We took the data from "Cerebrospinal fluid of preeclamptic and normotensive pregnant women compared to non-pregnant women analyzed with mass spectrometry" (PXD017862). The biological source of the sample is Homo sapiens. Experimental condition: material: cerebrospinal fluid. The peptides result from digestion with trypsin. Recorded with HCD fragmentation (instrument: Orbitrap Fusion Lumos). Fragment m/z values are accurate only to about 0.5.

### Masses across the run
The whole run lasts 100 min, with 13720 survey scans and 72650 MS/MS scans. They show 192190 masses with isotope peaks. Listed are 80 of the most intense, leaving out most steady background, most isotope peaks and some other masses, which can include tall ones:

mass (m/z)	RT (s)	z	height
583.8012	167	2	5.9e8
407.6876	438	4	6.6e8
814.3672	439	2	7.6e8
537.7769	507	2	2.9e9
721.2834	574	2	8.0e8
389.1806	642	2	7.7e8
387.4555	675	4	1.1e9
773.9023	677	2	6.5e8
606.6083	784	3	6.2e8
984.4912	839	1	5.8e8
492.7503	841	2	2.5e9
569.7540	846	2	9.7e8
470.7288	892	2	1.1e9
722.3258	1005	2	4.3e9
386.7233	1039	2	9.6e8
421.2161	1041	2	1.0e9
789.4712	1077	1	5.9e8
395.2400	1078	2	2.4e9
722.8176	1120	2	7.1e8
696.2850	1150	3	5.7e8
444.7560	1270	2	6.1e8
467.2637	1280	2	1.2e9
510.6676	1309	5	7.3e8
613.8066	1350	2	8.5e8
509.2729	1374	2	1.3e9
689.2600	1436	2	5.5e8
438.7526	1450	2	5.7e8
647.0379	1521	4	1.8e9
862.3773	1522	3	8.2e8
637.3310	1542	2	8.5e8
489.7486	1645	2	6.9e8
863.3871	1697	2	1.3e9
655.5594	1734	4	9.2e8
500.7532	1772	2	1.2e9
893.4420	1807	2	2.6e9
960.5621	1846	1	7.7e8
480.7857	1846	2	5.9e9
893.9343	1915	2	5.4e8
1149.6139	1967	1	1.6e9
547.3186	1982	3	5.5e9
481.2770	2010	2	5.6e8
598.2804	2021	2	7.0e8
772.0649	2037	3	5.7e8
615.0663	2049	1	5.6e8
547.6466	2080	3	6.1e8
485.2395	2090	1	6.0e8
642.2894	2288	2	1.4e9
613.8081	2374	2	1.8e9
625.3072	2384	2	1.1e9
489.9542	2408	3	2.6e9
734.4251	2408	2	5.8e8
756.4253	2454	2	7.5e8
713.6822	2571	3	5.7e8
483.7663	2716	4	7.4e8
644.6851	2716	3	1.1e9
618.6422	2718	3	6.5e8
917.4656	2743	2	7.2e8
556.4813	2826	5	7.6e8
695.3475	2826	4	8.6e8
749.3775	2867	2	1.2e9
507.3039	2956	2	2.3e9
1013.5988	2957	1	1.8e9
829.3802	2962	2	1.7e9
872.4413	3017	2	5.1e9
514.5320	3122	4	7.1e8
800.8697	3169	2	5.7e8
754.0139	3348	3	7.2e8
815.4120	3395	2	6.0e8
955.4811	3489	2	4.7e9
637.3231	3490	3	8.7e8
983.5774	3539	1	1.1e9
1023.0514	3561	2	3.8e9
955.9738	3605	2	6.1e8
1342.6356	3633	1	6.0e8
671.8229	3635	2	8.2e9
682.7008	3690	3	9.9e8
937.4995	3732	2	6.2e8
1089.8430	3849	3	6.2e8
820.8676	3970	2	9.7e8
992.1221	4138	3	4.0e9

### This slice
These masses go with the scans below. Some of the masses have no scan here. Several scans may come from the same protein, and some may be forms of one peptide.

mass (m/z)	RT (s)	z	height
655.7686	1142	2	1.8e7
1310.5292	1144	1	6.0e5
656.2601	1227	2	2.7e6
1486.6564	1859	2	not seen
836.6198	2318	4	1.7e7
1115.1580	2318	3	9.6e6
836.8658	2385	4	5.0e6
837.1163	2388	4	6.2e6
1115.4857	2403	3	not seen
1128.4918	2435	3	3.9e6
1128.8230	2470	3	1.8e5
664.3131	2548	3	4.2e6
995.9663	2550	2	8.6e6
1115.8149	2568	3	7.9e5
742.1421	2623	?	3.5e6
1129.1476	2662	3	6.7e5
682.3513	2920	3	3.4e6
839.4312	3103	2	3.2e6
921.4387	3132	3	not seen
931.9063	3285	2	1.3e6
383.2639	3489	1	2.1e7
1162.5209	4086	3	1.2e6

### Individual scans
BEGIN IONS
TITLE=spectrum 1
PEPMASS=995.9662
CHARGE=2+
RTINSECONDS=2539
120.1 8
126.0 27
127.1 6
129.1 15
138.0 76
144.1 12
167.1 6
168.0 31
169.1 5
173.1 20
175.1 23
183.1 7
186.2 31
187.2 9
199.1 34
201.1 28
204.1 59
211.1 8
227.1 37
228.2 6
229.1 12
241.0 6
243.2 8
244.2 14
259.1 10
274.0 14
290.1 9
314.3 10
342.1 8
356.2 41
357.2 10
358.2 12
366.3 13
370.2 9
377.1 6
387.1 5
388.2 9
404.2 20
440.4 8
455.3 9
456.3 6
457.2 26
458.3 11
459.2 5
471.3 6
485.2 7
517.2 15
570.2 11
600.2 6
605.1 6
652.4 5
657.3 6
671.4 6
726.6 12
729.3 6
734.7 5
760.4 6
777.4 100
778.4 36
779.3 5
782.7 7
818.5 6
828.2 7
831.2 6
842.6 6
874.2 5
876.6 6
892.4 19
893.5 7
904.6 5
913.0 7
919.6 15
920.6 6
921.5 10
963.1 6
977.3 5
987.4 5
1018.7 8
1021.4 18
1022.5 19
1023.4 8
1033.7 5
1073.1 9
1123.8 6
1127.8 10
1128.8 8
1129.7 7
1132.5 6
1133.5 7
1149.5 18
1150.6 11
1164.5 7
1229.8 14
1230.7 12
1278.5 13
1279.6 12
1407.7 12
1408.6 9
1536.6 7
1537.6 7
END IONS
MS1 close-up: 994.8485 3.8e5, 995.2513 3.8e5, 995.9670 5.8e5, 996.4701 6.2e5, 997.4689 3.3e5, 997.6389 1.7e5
Suggested sequence: IIEVEEEQEDPYLNDR, probability 0.99
Source protein: Fibulin-1 (FBLN1, P23142)
Peak identities:
175.1,y1
199.1,a2
227.1,b2
290.1,y2
356.2,b3
357.2,b3 isotope
387.1,y3-NH3
404.2,y3
455.3,b4
517.2,y4
777.4,y6
778.4,y6 isotope
818.5,y13++
892.4,y7
893.5,y7 isotope
1021.4,y8
1132.5,y9-NH3
1149.5,y9
1150.6,y9 isotope
1278.5,y10
1279.6,y10 isotope
1407.7,y11
1408.6,y11 isotope
1536.6,y12
1537.6,y12 isotope

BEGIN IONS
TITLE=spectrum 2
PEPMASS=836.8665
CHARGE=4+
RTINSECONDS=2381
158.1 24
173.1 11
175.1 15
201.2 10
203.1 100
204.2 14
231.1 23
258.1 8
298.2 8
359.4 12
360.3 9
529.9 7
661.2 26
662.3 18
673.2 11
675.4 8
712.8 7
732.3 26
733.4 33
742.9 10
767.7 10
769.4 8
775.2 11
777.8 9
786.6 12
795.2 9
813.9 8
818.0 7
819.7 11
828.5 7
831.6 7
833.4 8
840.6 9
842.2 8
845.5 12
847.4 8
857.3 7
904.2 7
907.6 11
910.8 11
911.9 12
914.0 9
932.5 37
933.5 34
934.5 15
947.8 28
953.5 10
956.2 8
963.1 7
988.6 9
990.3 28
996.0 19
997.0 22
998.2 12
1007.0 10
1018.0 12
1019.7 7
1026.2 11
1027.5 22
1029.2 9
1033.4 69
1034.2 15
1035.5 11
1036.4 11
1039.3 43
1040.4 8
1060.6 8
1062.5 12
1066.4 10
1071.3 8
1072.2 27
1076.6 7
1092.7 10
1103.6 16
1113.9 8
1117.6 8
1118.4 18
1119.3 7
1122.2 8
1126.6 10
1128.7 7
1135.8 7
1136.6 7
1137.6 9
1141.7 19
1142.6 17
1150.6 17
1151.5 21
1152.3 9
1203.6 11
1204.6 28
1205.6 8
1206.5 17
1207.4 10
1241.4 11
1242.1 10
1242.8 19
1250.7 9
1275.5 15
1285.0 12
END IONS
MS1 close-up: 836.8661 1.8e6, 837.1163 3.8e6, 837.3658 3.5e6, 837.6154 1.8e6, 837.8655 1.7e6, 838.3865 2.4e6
Suggested sequence: MVQEQC[Carbamidomethyl]C[Carbamidomethyl]HSQLEELHC[Carbamidomethyl]ATGISLANEQ[Deamidated]DR, probability 0.15 / MVQ[Deamidated]EQC[Carbamidomethyl]C[Carbamidomethyl]HSQLEELHC[Carbamidomethyl]ATGISLANEQDR, probability 0.15 / MVQEQC[Carbamidomethyl]C[Carbamidomethyl]HSQ[Deamidated]LEELHC[Carbamidomethyl]ATGISLANEQDR, probability 0.15 / MVQEQ[Deamidated]C[Carbamidomethyl]C[Carbamidomethyl]HSQLEELHC[Carbamidomethyl]ATGISLANEQDR, probability 0.15
Same sequence; the site is what is uncertain.
Source protein: Fibulin-1 (FBLN1, P23142), if the peptide is right
Peak identities under the best match:
158.1,y1-NH3
175.1,y1
203.1,a2
231.1,b2
662.3,y5
733.4,y6
828.5,y7-H2O
857.3,y22+++
933.5,y8
934.5,y8 isotope
1029.2,y18++
1035.5,b16++
1039.3,y26+++
1103.6,y10
1136.6,y20++
1204.6,y11
1205.6,y11 isotope
1206.5,b20++
1275.5,y12

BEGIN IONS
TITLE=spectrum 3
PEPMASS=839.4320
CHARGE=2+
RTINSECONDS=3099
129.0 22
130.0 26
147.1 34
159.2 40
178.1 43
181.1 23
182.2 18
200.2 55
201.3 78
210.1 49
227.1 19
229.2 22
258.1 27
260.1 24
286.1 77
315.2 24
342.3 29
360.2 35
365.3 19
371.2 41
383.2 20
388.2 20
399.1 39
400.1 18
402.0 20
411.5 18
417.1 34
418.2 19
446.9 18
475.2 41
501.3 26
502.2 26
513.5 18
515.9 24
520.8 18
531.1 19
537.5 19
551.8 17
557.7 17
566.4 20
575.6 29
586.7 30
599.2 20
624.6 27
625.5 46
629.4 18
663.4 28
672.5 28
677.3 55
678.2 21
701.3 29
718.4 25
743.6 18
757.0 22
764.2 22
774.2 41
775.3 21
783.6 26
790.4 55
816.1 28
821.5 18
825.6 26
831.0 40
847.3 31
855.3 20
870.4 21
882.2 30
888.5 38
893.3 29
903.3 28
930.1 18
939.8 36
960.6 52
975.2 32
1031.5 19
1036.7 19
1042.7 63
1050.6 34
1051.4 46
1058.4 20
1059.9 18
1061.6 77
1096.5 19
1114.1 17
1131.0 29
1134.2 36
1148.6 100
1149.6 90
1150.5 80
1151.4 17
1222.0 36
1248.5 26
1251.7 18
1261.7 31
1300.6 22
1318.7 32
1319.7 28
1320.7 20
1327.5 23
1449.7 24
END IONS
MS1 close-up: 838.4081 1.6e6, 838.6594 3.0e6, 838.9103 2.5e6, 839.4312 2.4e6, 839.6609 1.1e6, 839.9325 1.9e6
Suggested sequence: MPMGLSTGIISDSQIK, probability 0.99
Source protein: Coagulation factor V (F5, P12259)
Peak identities:
129.0,y1-H2O
147.1,y1
229.2,b2
260.1,y2
360.2,b3
388.2,y3
399.1,b4-H2O
417.1,b4
475.2,y4
599.2,b6-H2O
677.3,y6
678.2,y6 isotope
718.4,b7
774.2,y15++
790.4,y7
870.4,b9-H2O
888.5,b9
960.6,y9
1061.6,y10
1148.6,y11
1149.6,y11 isotope
1261.7,y12
1318.7,y13
1319.7,y13 isotope
1449.7,y14

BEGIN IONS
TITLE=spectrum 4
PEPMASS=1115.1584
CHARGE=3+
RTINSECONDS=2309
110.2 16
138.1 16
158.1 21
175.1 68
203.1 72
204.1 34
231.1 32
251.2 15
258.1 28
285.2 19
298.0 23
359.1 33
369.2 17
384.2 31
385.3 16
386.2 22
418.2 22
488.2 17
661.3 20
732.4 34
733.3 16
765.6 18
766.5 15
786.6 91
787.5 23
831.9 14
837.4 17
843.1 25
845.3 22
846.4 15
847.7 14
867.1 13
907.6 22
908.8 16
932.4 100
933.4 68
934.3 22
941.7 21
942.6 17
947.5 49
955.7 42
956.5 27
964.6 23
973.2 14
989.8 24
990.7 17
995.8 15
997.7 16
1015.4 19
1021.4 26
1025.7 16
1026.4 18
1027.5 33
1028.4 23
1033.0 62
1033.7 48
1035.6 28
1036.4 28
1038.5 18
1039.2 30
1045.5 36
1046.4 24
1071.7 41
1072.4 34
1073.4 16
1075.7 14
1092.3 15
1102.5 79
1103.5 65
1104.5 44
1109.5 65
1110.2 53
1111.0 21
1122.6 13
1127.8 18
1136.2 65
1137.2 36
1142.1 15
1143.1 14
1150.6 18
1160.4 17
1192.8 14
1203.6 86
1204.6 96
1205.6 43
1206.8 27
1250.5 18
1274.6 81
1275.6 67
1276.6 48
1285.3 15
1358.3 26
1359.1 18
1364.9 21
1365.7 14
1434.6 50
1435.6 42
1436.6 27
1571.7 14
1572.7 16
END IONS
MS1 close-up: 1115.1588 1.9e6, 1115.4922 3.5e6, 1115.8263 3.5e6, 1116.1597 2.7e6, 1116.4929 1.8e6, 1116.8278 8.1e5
Suggested sequence: MVQEQC[Carbamidomethyl]C[Carbamidomethyl]HSQLEELHC[Carbamidomethyl]ATGISLANEQDR, probability 0.99
Source protein: Fibulin-1 (FBLN1, P23142)
Peak identities:
110.2,imm H
158.1,y1-NH3
175.1,y1
203.1,a2
231.1,b2
359.1,b3
418.2,y3
488.2,b4
661.3,y5
732.4,y6
733.3,y6 isotope
786.6,y14++
843.1,y15++
845.3,y7
846.4,y7 isotope
907.6,y16++
932.4,y8
933.4,y8 isotope
955.7,b15++
995.8,y25+++
1026.4,b16-H2O++
1035.6,b16++
1038.5,y26+++
1045.5,y9
1046.4,y9 isotope
1071.7,y27+++
1102.5,y10
1103.5,y10 isotope
1136.2,y20++
1160.4,b9
1203.6,y11
1204.6,y21++
1250.5,b21++
1274.6,y12
1275.6,y12 isotope
1364.9,y23++
1434.6,y13
1435.6,y13 isotope
1571.7,y14
1572.7,y14 isotope

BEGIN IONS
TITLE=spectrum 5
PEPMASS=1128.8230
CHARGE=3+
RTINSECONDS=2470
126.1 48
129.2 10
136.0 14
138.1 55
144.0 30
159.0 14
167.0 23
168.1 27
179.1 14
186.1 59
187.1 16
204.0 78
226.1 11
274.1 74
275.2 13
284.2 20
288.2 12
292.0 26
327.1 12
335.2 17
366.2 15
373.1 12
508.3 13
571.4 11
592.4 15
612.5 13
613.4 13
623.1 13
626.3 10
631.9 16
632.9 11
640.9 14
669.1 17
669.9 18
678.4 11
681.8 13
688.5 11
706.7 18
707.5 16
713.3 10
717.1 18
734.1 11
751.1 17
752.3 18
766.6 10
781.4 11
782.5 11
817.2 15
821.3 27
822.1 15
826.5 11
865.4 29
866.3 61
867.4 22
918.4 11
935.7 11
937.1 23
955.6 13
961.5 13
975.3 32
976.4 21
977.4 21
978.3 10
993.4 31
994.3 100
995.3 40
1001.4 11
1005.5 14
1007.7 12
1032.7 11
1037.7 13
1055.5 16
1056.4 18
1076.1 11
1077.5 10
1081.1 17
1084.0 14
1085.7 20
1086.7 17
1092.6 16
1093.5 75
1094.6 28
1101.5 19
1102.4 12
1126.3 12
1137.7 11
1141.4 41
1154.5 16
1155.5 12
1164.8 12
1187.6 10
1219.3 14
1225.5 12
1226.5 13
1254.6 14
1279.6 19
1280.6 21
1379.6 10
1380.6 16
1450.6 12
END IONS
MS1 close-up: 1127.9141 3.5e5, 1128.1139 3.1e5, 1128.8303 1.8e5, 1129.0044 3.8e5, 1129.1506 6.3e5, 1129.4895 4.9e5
Suggested sequence: LSSQC[Carbamidomethyl]LHQNGETLYNSGDTWVQNC[Carbamidomethyl]QQ[Deamidated]C[Carbamidomethyl]R, probability 0.55 / LSSQC[Carbamidomethyl]LHQNGETLYNSGDTWVQNC[Carbamidomethyl]Q[Deamidated]QC[Carbamidomethyl]R, probability 0.30
Same sequence; the site is what is uncertain.
Source protein: Protein kinase C-binding protein NELL2 (NELL2, Q99435)
Peak identities under the best match:
136.0,imm Y
159.0,imm W
288.2,b3
335.2,y2
592.4,y4
678.4,b12++
752.3,y5
826.5,b7
866.3,y6
867.4,y6 isotope
977.4,y7-NH3
978.3,y7-NH3 isotope
994.3,y7
995.3,y7 isotope
1093.5,y8
1094.6,y8 isotope
1254.6,b11
1279.6,y9
1380.6,y10
1450.6,b13-H2O

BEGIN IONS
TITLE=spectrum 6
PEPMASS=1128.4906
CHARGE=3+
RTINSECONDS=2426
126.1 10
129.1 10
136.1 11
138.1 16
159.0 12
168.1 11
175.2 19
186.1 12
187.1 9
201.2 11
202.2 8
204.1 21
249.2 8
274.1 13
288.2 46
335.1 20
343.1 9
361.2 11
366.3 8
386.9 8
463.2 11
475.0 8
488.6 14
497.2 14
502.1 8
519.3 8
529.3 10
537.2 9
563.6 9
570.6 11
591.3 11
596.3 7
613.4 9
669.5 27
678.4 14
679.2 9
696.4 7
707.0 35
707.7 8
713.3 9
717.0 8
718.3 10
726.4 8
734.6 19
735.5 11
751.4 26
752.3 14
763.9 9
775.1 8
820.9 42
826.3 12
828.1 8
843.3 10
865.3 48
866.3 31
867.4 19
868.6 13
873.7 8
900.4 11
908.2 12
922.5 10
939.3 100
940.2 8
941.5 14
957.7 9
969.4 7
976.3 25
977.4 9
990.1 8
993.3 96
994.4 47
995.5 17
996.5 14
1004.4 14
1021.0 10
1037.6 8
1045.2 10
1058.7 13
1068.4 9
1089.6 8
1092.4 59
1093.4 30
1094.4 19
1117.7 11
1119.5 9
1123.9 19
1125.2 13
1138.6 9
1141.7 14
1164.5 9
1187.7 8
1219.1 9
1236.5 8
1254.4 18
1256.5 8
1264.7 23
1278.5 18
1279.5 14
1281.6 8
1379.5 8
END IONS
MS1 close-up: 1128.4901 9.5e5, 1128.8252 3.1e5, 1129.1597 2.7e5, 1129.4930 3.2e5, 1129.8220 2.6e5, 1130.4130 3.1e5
Suggested sequence: LSSQC[Carbamidomethyl]LHQNGETLYNSGDTWVQNC[Carbamidomethyl]QQC[Carbamidomethyl]R, probability 0.98
Source protein: Protein kinase C-binding protein NELL2 (NELL2, Q99435)
Peak identities:
136.1,imm Y
159.0,imm W
168.1,y2++
175.2,y1
201.2,b2
288.2,b3
335.1,y2
463.2,y3
497.2,y7++
591.3,y4
678.4,b12++
751.4,y5
752.3,y5 isotope
826.3,b7
865.3,y6
866.3,y6 isotope
993.3,y7
994.4,y7 isotope
1068.4,b9
1092.4,y8
1093.4,y8 isotope
1236.5,b11-H2O
1278.5,y9
1379.5,y10

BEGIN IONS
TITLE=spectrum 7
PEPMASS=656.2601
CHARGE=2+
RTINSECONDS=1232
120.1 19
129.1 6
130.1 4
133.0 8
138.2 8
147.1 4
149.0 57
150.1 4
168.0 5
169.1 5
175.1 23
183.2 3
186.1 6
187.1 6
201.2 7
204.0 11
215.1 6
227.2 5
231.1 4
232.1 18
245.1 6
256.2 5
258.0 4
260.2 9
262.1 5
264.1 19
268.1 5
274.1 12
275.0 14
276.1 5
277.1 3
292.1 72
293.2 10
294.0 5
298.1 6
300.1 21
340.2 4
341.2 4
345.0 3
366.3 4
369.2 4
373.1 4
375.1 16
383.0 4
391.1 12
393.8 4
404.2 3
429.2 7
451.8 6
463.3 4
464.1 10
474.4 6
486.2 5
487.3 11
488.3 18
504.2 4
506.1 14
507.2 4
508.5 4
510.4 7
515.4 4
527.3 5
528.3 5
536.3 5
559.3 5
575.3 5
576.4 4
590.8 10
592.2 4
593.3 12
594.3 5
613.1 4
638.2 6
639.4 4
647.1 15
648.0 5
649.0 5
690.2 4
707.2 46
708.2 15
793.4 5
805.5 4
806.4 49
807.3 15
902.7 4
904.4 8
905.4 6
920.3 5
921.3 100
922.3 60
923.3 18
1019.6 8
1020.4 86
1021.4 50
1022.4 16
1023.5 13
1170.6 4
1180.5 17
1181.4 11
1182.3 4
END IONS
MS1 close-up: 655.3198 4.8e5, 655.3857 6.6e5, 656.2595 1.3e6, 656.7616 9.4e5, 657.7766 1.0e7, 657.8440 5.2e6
Suggested sequence: MC[Carbamidomethyl]VDVNEC[Carbamidomethyl]Q[Deamidated]R, probability 0.75 / MC[Carbamidomethyl]VDVN[Deamidated]EC[Carbamidomethyl]QR, probability 0.20
Same sequence; the site is what is uncertain.
Source protein: Fibulin-1 (FBLN1, P23142)
Peak identities under the best match:
175.1,y1
264.1,a2
274.1,b2-H2O
275.0,b2-NH3
292.1,b2
373.1,b3-H2O
391.1,b3
464.1,y3
488.3,b4-H2O
506.1,b4
507.2,b4 isotope
575.3,y4-H2O
590.8,y9++
593.3,y4
594.3,y4 isotope
647.1,p-H2O++
690.2,y5-NH3
707.2,y5
708.2,y5 isotope
806.4,y6
807.3,y6 isotope
904.4,y7-NH3
905.4,y7-NH3 isotope
921.3,y7
922.3,y7 isotope
1020.4,y8
1021.4,y8 isotope
1180.5,y9
1181.4,y9 isotope

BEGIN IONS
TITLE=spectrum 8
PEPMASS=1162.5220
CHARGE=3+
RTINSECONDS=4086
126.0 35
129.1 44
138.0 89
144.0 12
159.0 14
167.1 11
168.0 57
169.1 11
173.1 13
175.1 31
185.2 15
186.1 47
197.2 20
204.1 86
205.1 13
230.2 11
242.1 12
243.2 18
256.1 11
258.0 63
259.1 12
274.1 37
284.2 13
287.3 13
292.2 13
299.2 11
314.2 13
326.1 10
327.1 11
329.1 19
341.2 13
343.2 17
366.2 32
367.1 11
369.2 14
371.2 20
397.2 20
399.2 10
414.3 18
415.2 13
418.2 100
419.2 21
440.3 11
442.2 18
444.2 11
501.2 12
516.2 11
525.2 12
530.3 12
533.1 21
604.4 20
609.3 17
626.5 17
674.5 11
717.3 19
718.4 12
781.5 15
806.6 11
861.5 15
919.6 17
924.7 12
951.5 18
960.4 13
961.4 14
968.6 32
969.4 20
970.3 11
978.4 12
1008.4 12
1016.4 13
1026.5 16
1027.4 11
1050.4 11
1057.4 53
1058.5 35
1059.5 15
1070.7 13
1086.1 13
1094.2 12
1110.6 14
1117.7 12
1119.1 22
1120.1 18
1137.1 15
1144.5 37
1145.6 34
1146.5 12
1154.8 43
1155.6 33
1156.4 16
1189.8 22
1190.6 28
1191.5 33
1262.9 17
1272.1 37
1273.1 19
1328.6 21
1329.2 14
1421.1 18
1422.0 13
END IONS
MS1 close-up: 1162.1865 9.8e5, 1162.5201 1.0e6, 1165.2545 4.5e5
Suggested sequence: C[Carbamidomethyl]IPDDDEDSYEIFEPPESTVMATRKMHDR at M+2, probability 0.45
Source protein: Coagulation factor V (F5, P12259), if the peptide is right
Peak identities:
175.1,y1
256.1,b2-H2O
274.1,b2
343.2,a3
371.2,b3
781.5,y13++
960.4,b8
1016.4,y17++
1026.5,b17++
1262.9,y21++

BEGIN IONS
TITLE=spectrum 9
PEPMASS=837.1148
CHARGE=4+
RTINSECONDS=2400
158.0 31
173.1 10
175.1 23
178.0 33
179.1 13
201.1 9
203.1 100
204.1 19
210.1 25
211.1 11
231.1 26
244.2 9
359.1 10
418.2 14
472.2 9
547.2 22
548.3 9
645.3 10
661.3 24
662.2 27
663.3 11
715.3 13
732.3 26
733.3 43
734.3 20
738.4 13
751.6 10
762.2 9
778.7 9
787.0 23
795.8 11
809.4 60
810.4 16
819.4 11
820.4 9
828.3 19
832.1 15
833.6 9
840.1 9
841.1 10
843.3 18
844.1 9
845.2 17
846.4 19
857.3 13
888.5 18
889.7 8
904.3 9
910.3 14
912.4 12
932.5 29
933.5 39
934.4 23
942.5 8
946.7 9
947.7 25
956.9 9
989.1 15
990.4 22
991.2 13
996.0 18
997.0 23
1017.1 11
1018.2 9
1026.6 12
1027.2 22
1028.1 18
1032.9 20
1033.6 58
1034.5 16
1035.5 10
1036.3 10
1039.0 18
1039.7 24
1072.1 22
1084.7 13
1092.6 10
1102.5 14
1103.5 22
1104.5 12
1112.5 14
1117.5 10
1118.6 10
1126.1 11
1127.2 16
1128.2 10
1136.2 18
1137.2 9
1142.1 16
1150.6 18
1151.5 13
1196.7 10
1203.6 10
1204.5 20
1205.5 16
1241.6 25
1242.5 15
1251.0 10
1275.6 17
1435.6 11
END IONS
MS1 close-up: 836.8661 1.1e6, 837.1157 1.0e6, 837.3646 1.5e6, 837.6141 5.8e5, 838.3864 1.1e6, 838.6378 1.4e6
Relative to scan 4, the neutral mass is about 1.98 Da heavier. Shared peaks include scan 4's b2, b3, y1, y3 and y14++.
Suggested sequence: MVQEQC[Carbamidomethyl]C[Carbamidomethyl]HSQ[Deamidated]LEELHC[Carbamidomethyl]ATGISLAN[Deamidated]EQDR, probability 0.50 / MVQEQ[Deamidated]C[Carbamidomethyl]C[Carbamidomethyl]HSQLEELHC[Carbamidomethyl]ATGISLAN[Deamidated]EQDR, probability 0.20 / MVQEQ[Deamidated]C[Carbamidomethyl]C[Carbamidomethyl]HSQLEELHC[Carbamidomethyl]ATGISLANEQDR at M+1, probability 0.10 / MVQEQC[Carbamidomethyl]C[Carbamidomethyl]HSQ[Deamidated]LEELHC[Carbamidomethyl]ATGISLANEQ[Deamidated]DR, probability 0.05
Source protein: Fibulin-1 (FBLN1, P23142)
Peak identities under the best match:
158.0,y1-NH3
175.1,y1
203.1,a2
231.1,b2
359.1,b3
418.2,y3
547.2,y4
548.3,y4 isotope
645.3,y5-NH3 or b10++
662.2,y5
663.3,y5 isotope
715.3,y6-H2O
733.3,y6
734.3,y6 isotope
787.0,y14++
846.4,y7
933.5,y8
934.4,y8 isotope
1103.5,y10
1104.5,y10 isotope
1150.6,b19++
1204.5,y11
1241.6,b21-H2O++
1275.6,y12
1435.6,y13

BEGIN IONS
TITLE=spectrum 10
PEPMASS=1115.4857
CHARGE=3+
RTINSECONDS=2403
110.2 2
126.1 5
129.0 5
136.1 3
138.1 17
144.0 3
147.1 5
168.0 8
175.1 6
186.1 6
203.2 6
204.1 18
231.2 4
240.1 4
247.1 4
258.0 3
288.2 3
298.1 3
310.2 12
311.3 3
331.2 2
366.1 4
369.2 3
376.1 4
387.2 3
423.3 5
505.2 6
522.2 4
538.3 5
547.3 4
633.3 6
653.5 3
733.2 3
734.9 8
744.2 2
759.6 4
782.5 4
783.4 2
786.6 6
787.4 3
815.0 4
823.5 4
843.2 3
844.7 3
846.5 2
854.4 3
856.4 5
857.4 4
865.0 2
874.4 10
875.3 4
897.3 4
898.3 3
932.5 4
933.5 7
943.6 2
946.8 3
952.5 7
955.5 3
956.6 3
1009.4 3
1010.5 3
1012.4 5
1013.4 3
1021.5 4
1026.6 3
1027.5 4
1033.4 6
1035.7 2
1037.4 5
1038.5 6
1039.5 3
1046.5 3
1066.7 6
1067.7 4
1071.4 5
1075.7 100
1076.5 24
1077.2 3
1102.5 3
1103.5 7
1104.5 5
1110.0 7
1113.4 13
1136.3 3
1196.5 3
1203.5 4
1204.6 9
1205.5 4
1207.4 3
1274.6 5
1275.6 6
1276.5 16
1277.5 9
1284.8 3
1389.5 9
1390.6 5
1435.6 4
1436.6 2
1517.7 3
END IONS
Compared with scan 4, the neutral mass is about 0.98 Da heavier. The peaks in common include scan 4's b2, b15++ and y1.
Suggested sequence: MVQEQC[Carbamidomethyl]C[Carbamidomethyl]HSQLEELHC[Carbamidomethyl]ATGISLAN[Deamidated]EQDR, probability 0.80 / MVQEQC[Carbamidomethyl]C[Carbamidomethyl]HSQLEELHC[Carbamidomethyl]ATGISLANEQ[Deamidated]DR, probability 0.15
Same sequence; the site is what is uncertain.
Source protein: Fibulin-1 (FBLN1, P23142)
Peak identities under the best match:
175.1,y1
203.2,a2
231.2,b2
331.2,a3
547.3,y4
733.2,y6
846.5,y7
933.5,y8
955.5,b15++
1046.5,y9
1103.5,y10
1104.5,y10 isotope
1113.4,b18-NH3++
1204.6,y11
1205.5,y11 isotope
1275.6,y12
1276.5,y22-NH3++ or y22-H2O++
1435.6,y13
1436.6,y13 isotope

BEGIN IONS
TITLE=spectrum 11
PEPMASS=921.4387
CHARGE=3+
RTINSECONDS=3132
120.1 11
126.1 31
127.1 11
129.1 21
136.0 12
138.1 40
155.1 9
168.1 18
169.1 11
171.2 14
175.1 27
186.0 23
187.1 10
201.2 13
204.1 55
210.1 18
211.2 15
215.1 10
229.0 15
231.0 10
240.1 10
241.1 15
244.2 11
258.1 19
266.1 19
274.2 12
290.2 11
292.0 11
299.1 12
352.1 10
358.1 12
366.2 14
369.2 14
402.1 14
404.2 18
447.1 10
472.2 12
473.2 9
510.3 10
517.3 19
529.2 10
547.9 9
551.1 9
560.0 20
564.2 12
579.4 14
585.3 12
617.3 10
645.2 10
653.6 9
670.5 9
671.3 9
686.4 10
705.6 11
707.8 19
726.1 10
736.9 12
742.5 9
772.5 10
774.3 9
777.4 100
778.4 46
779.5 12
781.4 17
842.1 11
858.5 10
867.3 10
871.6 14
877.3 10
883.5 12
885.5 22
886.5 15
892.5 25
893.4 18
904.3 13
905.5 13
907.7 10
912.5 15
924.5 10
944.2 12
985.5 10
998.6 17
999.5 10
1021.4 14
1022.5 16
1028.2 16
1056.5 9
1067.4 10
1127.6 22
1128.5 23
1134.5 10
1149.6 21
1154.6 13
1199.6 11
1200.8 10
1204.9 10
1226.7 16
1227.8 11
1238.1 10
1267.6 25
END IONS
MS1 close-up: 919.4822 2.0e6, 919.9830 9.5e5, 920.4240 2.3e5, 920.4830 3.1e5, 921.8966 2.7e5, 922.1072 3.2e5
Relative to scan 1, this peptide measures about 771.38 Da heavier. Recurring here: that scan's y1, y2, y3, y4, y6, y7 and y9. Shifted by that mass: that scan's b2 to 998.6 (b9 here), b3 to 1127.6 (b10 here), b4 to 1226.7 (b11 here).
Suggested sequence: GLQETDKIIEVEEEQEDPYLNDR, probability 0.99
Source protein: Fibulin-1 (FBLN1, P23142)
Peak identities:
136.0,imm Y
171.2,b2
175.1,y1
290.2,y2
299.1,b3
404.2,y3
517.3,y4
529.2,b5
772.5,b7
777.4,y6
778.4,y6 isotope
871.6,b15++
885.5,b8
886.5,b8 isotope
892.5,y7
893.4,y7 isotope
998.6,b9
999.5,b9 isotope
1127.6,b10
1149.6,y9
1226.7,b11
1227.8,b11 isotope

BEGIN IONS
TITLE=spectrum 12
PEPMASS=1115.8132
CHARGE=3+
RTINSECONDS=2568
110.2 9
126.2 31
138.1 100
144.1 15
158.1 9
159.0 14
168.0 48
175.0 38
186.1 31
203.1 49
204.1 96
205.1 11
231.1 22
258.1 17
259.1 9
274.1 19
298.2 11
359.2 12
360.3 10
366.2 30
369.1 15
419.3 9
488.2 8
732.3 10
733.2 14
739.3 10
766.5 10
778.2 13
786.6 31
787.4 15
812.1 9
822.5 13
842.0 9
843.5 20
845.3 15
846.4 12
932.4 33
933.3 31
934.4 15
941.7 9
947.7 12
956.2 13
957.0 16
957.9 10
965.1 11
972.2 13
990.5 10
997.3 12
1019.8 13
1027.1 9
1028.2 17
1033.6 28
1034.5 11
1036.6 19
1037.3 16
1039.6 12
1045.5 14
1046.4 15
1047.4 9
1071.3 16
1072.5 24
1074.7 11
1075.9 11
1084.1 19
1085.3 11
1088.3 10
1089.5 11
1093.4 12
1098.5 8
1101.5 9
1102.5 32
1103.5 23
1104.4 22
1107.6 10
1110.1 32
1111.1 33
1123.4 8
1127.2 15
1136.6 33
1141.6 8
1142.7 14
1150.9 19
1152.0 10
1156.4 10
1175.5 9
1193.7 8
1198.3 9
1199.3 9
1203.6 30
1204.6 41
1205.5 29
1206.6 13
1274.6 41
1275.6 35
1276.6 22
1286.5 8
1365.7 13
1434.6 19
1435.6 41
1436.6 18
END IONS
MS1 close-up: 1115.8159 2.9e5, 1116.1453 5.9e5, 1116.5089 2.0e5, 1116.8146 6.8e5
Against scan 4, the neutral mass is about 1.96 Da heavier. Shared peaks include that scan's b2, b3, b4, y1, y14++ and y15++.
Suggested sequence: MVQEQC[Carbamidomethyl]C[Carbamidomethyl]HSQ[Deamidated]LEELHC[Carbamidomethyl]ATGISLANEQ[Deamidated]DR, probability 0.85 / MVQEQ[Deamidated]C[Carbamidomethyl]C[Carbamidomethyl]HSQLEELHC[Carbamidomethyl]ATGISLANEQ[Deamidated]DR, probability 0.05 / MVQEQC[Carbamidomethyl]C[Carbamidomethyl]HSQ[Deamidated]LEELHC[Carbamidomethyl]ATGISLAN[Deamidated]EQDR, probability 0.05
Same sequence; the site is what is uncertain.
Source protein: Fibulin-1 (FBLN1, P23142)
Peak identities under the best match:
158.1,y1-NH3
175.0,y1
203.1,a2
231.1,b2
359.2,b3
419.3,y3
488.2,b4
733.2,y6
786.6,y14++
843.5,y15++
933.3,y8
934.4,y8 isotope
956.2,b15++
1046.4,y9
1047.4,y9 isotope
1071.3,b17++
1093.4,y19++
1103.5,y10
1110.1,p-H2O+++
1150.9,b19++
1204.6,y11
1275.6,y12
1276.6,y12 isotope
1365.7,y23++
1435.6,y13
1436.6,y13 isotope

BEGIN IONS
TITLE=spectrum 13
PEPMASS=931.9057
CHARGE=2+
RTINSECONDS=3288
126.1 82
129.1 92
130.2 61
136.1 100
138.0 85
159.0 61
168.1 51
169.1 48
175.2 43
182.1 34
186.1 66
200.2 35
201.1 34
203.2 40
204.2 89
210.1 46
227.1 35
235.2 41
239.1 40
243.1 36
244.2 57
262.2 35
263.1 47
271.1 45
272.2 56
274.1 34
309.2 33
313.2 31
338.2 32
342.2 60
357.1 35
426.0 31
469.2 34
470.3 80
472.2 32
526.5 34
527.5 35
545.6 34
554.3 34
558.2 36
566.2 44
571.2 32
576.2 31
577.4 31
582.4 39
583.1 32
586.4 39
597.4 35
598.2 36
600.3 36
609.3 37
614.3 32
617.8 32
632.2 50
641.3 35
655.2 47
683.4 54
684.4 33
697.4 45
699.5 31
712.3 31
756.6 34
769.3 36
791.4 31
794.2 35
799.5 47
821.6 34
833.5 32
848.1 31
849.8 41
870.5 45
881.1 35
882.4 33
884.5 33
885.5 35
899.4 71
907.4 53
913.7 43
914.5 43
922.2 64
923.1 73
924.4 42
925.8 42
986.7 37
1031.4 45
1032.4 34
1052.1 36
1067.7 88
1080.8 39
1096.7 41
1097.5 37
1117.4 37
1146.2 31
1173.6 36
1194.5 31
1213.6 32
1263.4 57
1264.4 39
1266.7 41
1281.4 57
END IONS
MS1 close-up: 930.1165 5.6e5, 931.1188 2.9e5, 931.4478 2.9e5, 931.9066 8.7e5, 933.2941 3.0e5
Suggested sequence: AAQAQGQSC[Carbamidomethyl]EYSLMVGY, probability 0.99
Source protein: Fibulin-1 (FBLN1, P23142)
Peak identities:
136.1,imm Y
182.1,y1
239.1,y2
243.1,a3
271.1,b3
338.2,y3
342.2,b4
469.2,y4
470.3,b5
582.4,y5
655.2,b7
923.1,p-H2O++
1031.4,b10
1032.4,b10 isotope
1194.5,b11
1281.4,b12

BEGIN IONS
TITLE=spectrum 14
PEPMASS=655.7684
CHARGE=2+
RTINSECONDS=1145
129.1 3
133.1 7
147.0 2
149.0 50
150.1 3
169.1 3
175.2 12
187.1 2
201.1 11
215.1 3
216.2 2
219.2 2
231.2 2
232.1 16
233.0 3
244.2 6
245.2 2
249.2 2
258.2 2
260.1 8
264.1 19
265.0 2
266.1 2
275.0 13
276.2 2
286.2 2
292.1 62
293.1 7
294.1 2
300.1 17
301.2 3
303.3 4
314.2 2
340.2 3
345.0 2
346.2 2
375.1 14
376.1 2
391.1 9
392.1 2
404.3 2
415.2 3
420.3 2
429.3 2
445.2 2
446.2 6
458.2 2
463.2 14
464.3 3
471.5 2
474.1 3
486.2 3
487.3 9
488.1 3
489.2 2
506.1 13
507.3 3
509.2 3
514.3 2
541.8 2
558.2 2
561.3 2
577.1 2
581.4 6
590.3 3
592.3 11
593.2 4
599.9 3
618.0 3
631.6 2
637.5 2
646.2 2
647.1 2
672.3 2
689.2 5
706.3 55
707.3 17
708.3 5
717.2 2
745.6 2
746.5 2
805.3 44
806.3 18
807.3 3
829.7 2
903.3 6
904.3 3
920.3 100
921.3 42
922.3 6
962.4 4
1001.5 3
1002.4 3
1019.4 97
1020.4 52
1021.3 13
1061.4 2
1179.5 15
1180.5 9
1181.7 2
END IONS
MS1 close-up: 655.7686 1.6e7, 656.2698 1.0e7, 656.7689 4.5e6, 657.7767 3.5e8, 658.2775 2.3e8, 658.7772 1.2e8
Suggested sequence: MC[Carbamidomethyl]VDVNEC[Carbamidomethyl]QR, probability 0.99
Source protein: Fibulin-1 (FBLN1, P23142)
Peak identities:
175.2,y1
264.1,a2
275.0,b2-NH3
292.1,b2
391.1,b3
392.1,b3 isotope
446.2,y3-NH3
463.2,y3
464.3,y3 isotope
506.1,b4
507.3,b4 isotope
590.3,y9++
592.3,y4
593.2,y4 isotope
689.2,y5-NH3
706.3,y5
707.3,y5 isotope
805.3,y6
806.3,y6 isotope
903.3,y7-NH3
904.3,y7-NH3 isotope
920.3,y7
921.3,y7 isotope
1001.5,y8-H2O
1019.4,y8
1020.4,y8 isotope
1179.5,y9
1180.5,y9 isotope

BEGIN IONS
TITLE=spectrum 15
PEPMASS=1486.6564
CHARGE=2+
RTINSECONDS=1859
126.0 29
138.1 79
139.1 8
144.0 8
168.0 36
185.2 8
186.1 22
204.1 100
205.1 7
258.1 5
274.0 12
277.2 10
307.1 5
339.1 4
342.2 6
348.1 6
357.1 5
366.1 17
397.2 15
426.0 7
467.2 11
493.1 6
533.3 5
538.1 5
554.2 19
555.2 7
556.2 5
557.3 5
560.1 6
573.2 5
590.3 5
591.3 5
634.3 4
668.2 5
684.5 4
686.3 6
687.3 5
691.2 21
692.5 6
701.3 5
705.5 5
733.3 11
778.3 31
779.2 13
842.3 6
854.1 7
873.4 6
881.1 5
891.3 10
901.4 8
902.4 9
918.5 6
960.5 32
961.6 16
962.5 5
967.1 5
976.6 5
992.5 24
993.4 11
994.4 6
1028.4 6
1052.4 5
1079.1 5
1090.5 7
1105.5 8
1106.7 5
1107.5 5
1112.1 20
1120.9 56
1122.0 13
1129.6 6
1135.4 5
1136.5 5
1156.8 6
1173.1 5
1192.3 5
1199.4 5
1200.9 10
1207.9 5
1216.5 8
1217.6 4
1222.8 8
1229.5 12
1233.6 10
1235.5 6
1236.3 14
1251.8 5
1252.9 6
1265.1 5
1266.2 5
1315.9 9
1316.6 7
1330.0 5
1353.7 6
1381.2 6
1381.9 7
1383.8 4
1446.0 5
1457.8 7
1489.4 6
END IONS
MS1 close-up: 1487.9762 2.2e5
Suggested sequence: LVESSGC[Carbamidomethyl]PALDC[Carbamidomethyl]PESHQITLSHSC[Carbamidomethyl]C[Carbamidomethyl]K, probability 0.99
Source protein: Protein kinase C-binding protein NELL2 (NELL2, Q99435)
Peak identities:
185.2,a2
307.1,y2
342.2,b3
467.2,y3
554.2,y4
555.2,y4 isotope
573.2,b6
691.2,y5
733.3,b7
778.3,y6
779.2,y6 isotope
891.3,y7
901.4,b9
992.5,y8
993.4,y8 isotope
1105.5,y9
1106.7,y9 isotope
1120.9,y19++
1129.6,b11
1216.5,y10-NH3
1217.6,y10-NH3 isotope
1229.5,y21++
1233.6,y10
1457.8,y12

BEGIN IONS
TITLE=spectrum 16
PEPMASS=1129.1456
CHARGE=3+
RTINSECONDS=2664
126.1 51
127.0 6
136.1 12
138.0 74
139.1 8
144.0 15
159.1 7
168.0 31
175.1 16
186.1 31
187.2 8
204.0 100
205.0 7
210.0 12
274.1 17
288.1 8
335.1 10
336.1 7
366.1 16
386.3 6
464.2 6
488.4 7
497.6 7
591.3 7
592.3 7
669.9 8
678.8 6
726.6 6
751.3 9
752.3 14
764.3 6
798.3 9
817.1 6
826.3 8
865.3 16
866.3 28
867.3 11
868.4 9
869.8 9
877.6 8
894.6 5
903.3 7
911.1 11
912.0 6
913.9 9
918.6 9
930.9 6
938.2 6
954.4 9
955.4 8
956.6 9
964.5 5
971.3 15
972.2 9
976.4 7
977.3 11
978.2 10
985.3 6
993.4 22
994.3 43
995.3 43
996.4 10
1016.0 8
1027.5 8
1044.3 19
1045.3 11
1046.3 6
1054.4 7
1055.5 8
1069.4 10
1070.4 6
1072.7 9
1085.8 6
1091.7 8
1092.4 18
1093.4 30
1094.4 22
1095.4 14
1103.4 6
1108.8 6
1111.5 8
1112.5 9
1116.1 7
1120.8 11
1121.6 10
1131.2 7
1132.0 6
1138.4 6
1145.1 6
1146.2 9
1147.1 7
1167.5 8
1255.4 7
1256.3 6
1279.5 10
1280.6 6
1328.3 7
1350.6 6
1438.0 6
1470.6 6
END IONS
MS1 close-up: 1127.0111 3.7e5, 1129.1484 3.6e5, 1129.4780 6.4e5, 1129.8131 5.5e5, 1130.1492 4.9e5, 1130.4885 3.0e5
Against scan 6, the neutral mass is about 1.96 Da heavier. The peaks in common include that scan's b3, b7, b12++, y1, y2 and y2++.
Suggested sequence: LSSQC[Carbamidomethyl]LHQN[Deamidated]GETLYNSGDTWVQNC[Carbamidomethyl]QQ[Deamidated]C[Carbamidomethyl]R, probability 0.70 / LSSQC[Carbamidomethyl]LHQ[Deamidated]NGETLYNSGDTWVQNC[Carbamidomethyl]QQ[Deamidated]C[Carbamidomethyl]R, probability 0.15 / LSSQC[Carbamidomethyl]LHQN[Deamidated]GETLYNSGDTWVQNC[Carbamidomethyl]Q[Deamidated]QC[Carbamidomethyl]R, probability 0.05
Same sequence; the site is what is uncertain.
Source protein: Protein kinase C-binding protein NELL2 (NELL2, Q99435)
Peak identities under the best match:
136.1,imm Y
159.1,imm W
168.0,y2++
175.1,y1
288.1,b3
335.1,y2
464.2,y3
592.3,y4
678.8,b12++
752.3,y5
798.3,a7
817.1,b14++
826.3,b7
865.3,b15-NH3++ or b15-H2O++
866.3,y6
867.3,y6 isotope
954.4,b8
977.3,y7-NH3
994.3,y7
1069.4,b9
1070.4,b9 isotope
1093.4,y8
1094.4,y8 isotope
1255.4,b11
1256.3,b11 isotope
1279.5,y9

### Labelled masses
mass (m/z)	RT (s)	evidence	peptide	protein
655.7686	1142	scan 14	MC[Carbamidomethyl]VDVNEC[Carbamidomethyl]QR	FBLN1
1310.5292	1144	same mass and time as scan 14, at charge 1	MC[Carbamidomethyl]VDVNEC[Carbamidomethyl]QR	FBLN1
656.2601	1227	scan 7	MC[Carbamidomethyl]VDVNEC[Carbamidomethyl]Q[Deamidated]R (site uncertain)	FBLN1
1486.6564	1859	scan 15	LVESSGC[Carbamidomethyl]PALDC[Carbamidomethyl]PESHQITLSHSC[Carbamidomethyl]C[Carbamidomethyl]K	NELL2
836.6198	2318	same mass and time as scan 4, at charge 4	MVQEQC[Carbamidomethyl]C[Carbamidomethyl]HSQLEELHC[Carbamidomethyl]ATGISLANEQDR	FBLN1
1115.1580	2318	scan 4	MVQEQC[Carbamidomethyl]C[Carbamidomethyl]HSQLEELHC[Carbamidomethyl]ATGISLANEQDR	FBLN1
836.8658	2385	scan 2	MVQEQC[Carbamidomethyl]C[Carbamidomethyl]HSQLEELHC[Carbamidomethyl]ATGISLANEQ[Deamidated]DR (only a guess)	FBLN1, if the peptide is right
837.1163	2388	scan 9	MVQEQC[Carbamidomethyl]C[Carbamidomethyl]HSQ[Deamidated]LEELHC[Carbamidomethyl]ATGISLAN[Deamidated]EQDR (modification uncertain)	FBLN1
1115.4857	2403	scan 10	MVQEQC[Carbamidomethyl]C[Carbamidomethyl]HSQLEELHC[Carbamidomethyl]ATGISLAN[Deamidated]EQDR (site uncertain)	FBLN1
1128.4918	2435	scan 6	LSSQC[Carbamidomethyl]LHQNGETLYNSGDTWVQNC[Carbamidomethyl]QQC[Carbamidomethyl]R	NELL2
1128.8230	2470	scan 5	LSSQC[Carbamidomethyl]LHQNGETLYNSGDTWVQNC[Carbamidomethyl]QQ[Deamidated]C[Carbamidomethyl]R (site uncertain)	NELL2
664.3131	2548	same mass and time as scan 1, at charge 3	IIEVEEEQEDPYLNDR	FBLN1
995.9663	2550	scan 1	IIEVEEEQEDPYLNDR	FBLN1
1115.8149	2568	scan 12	MVQEQC[Carbamidomethyl]C[Carbamidomethyl]HSQ[Deamidated]LEELHC[Carbamidomethyl]ATGISLANEQ[Deamidated]DR (site uncertain)	FBLN1
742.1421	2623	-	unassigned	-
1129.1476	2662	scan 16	LSSQC[Carbamidomethyl]LHQN[Deamidated]GETLYNSGDTWVQNC[Carbamidomethyl]QQ[Deamidated]C[Carbamidomethyl]R (site uncertain)	NELL2
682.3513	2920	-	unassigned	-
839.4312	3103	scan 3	MPMGLSTGIISDSQIK	F5
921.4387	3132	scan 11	GLQETDKIIEVEEEQEDPYLNDR	FBLN1
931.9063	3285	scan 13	AAQAQGQSC[Carbamidomethyl]EYSLMVGY	FBLN1
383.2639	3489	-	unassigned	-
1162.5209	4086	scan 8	C[Carbamidomethyl]IPDDDEDSYEIFEPPESTVMATRKMHDR at M+2 (only a guess)	F5, if the peptide is right

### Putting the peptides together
- Scans 1, 4, 7, 9, 10, 11, 12, 13 and 14: 5 peptides of Fibulin-1 (FBLN1, P23142). These scans cover residues 63-90, 118-134, 157-179 and 396-405 of its 703 residues. Scan 2 may belong here too.
- Scans 5, 6, 15 and 16: 2 peptides of Protein kinase C-binding protein NELL2 (NELL2, Q99435). These scans cover residues 368-393 and 696-723 of its 816 residues.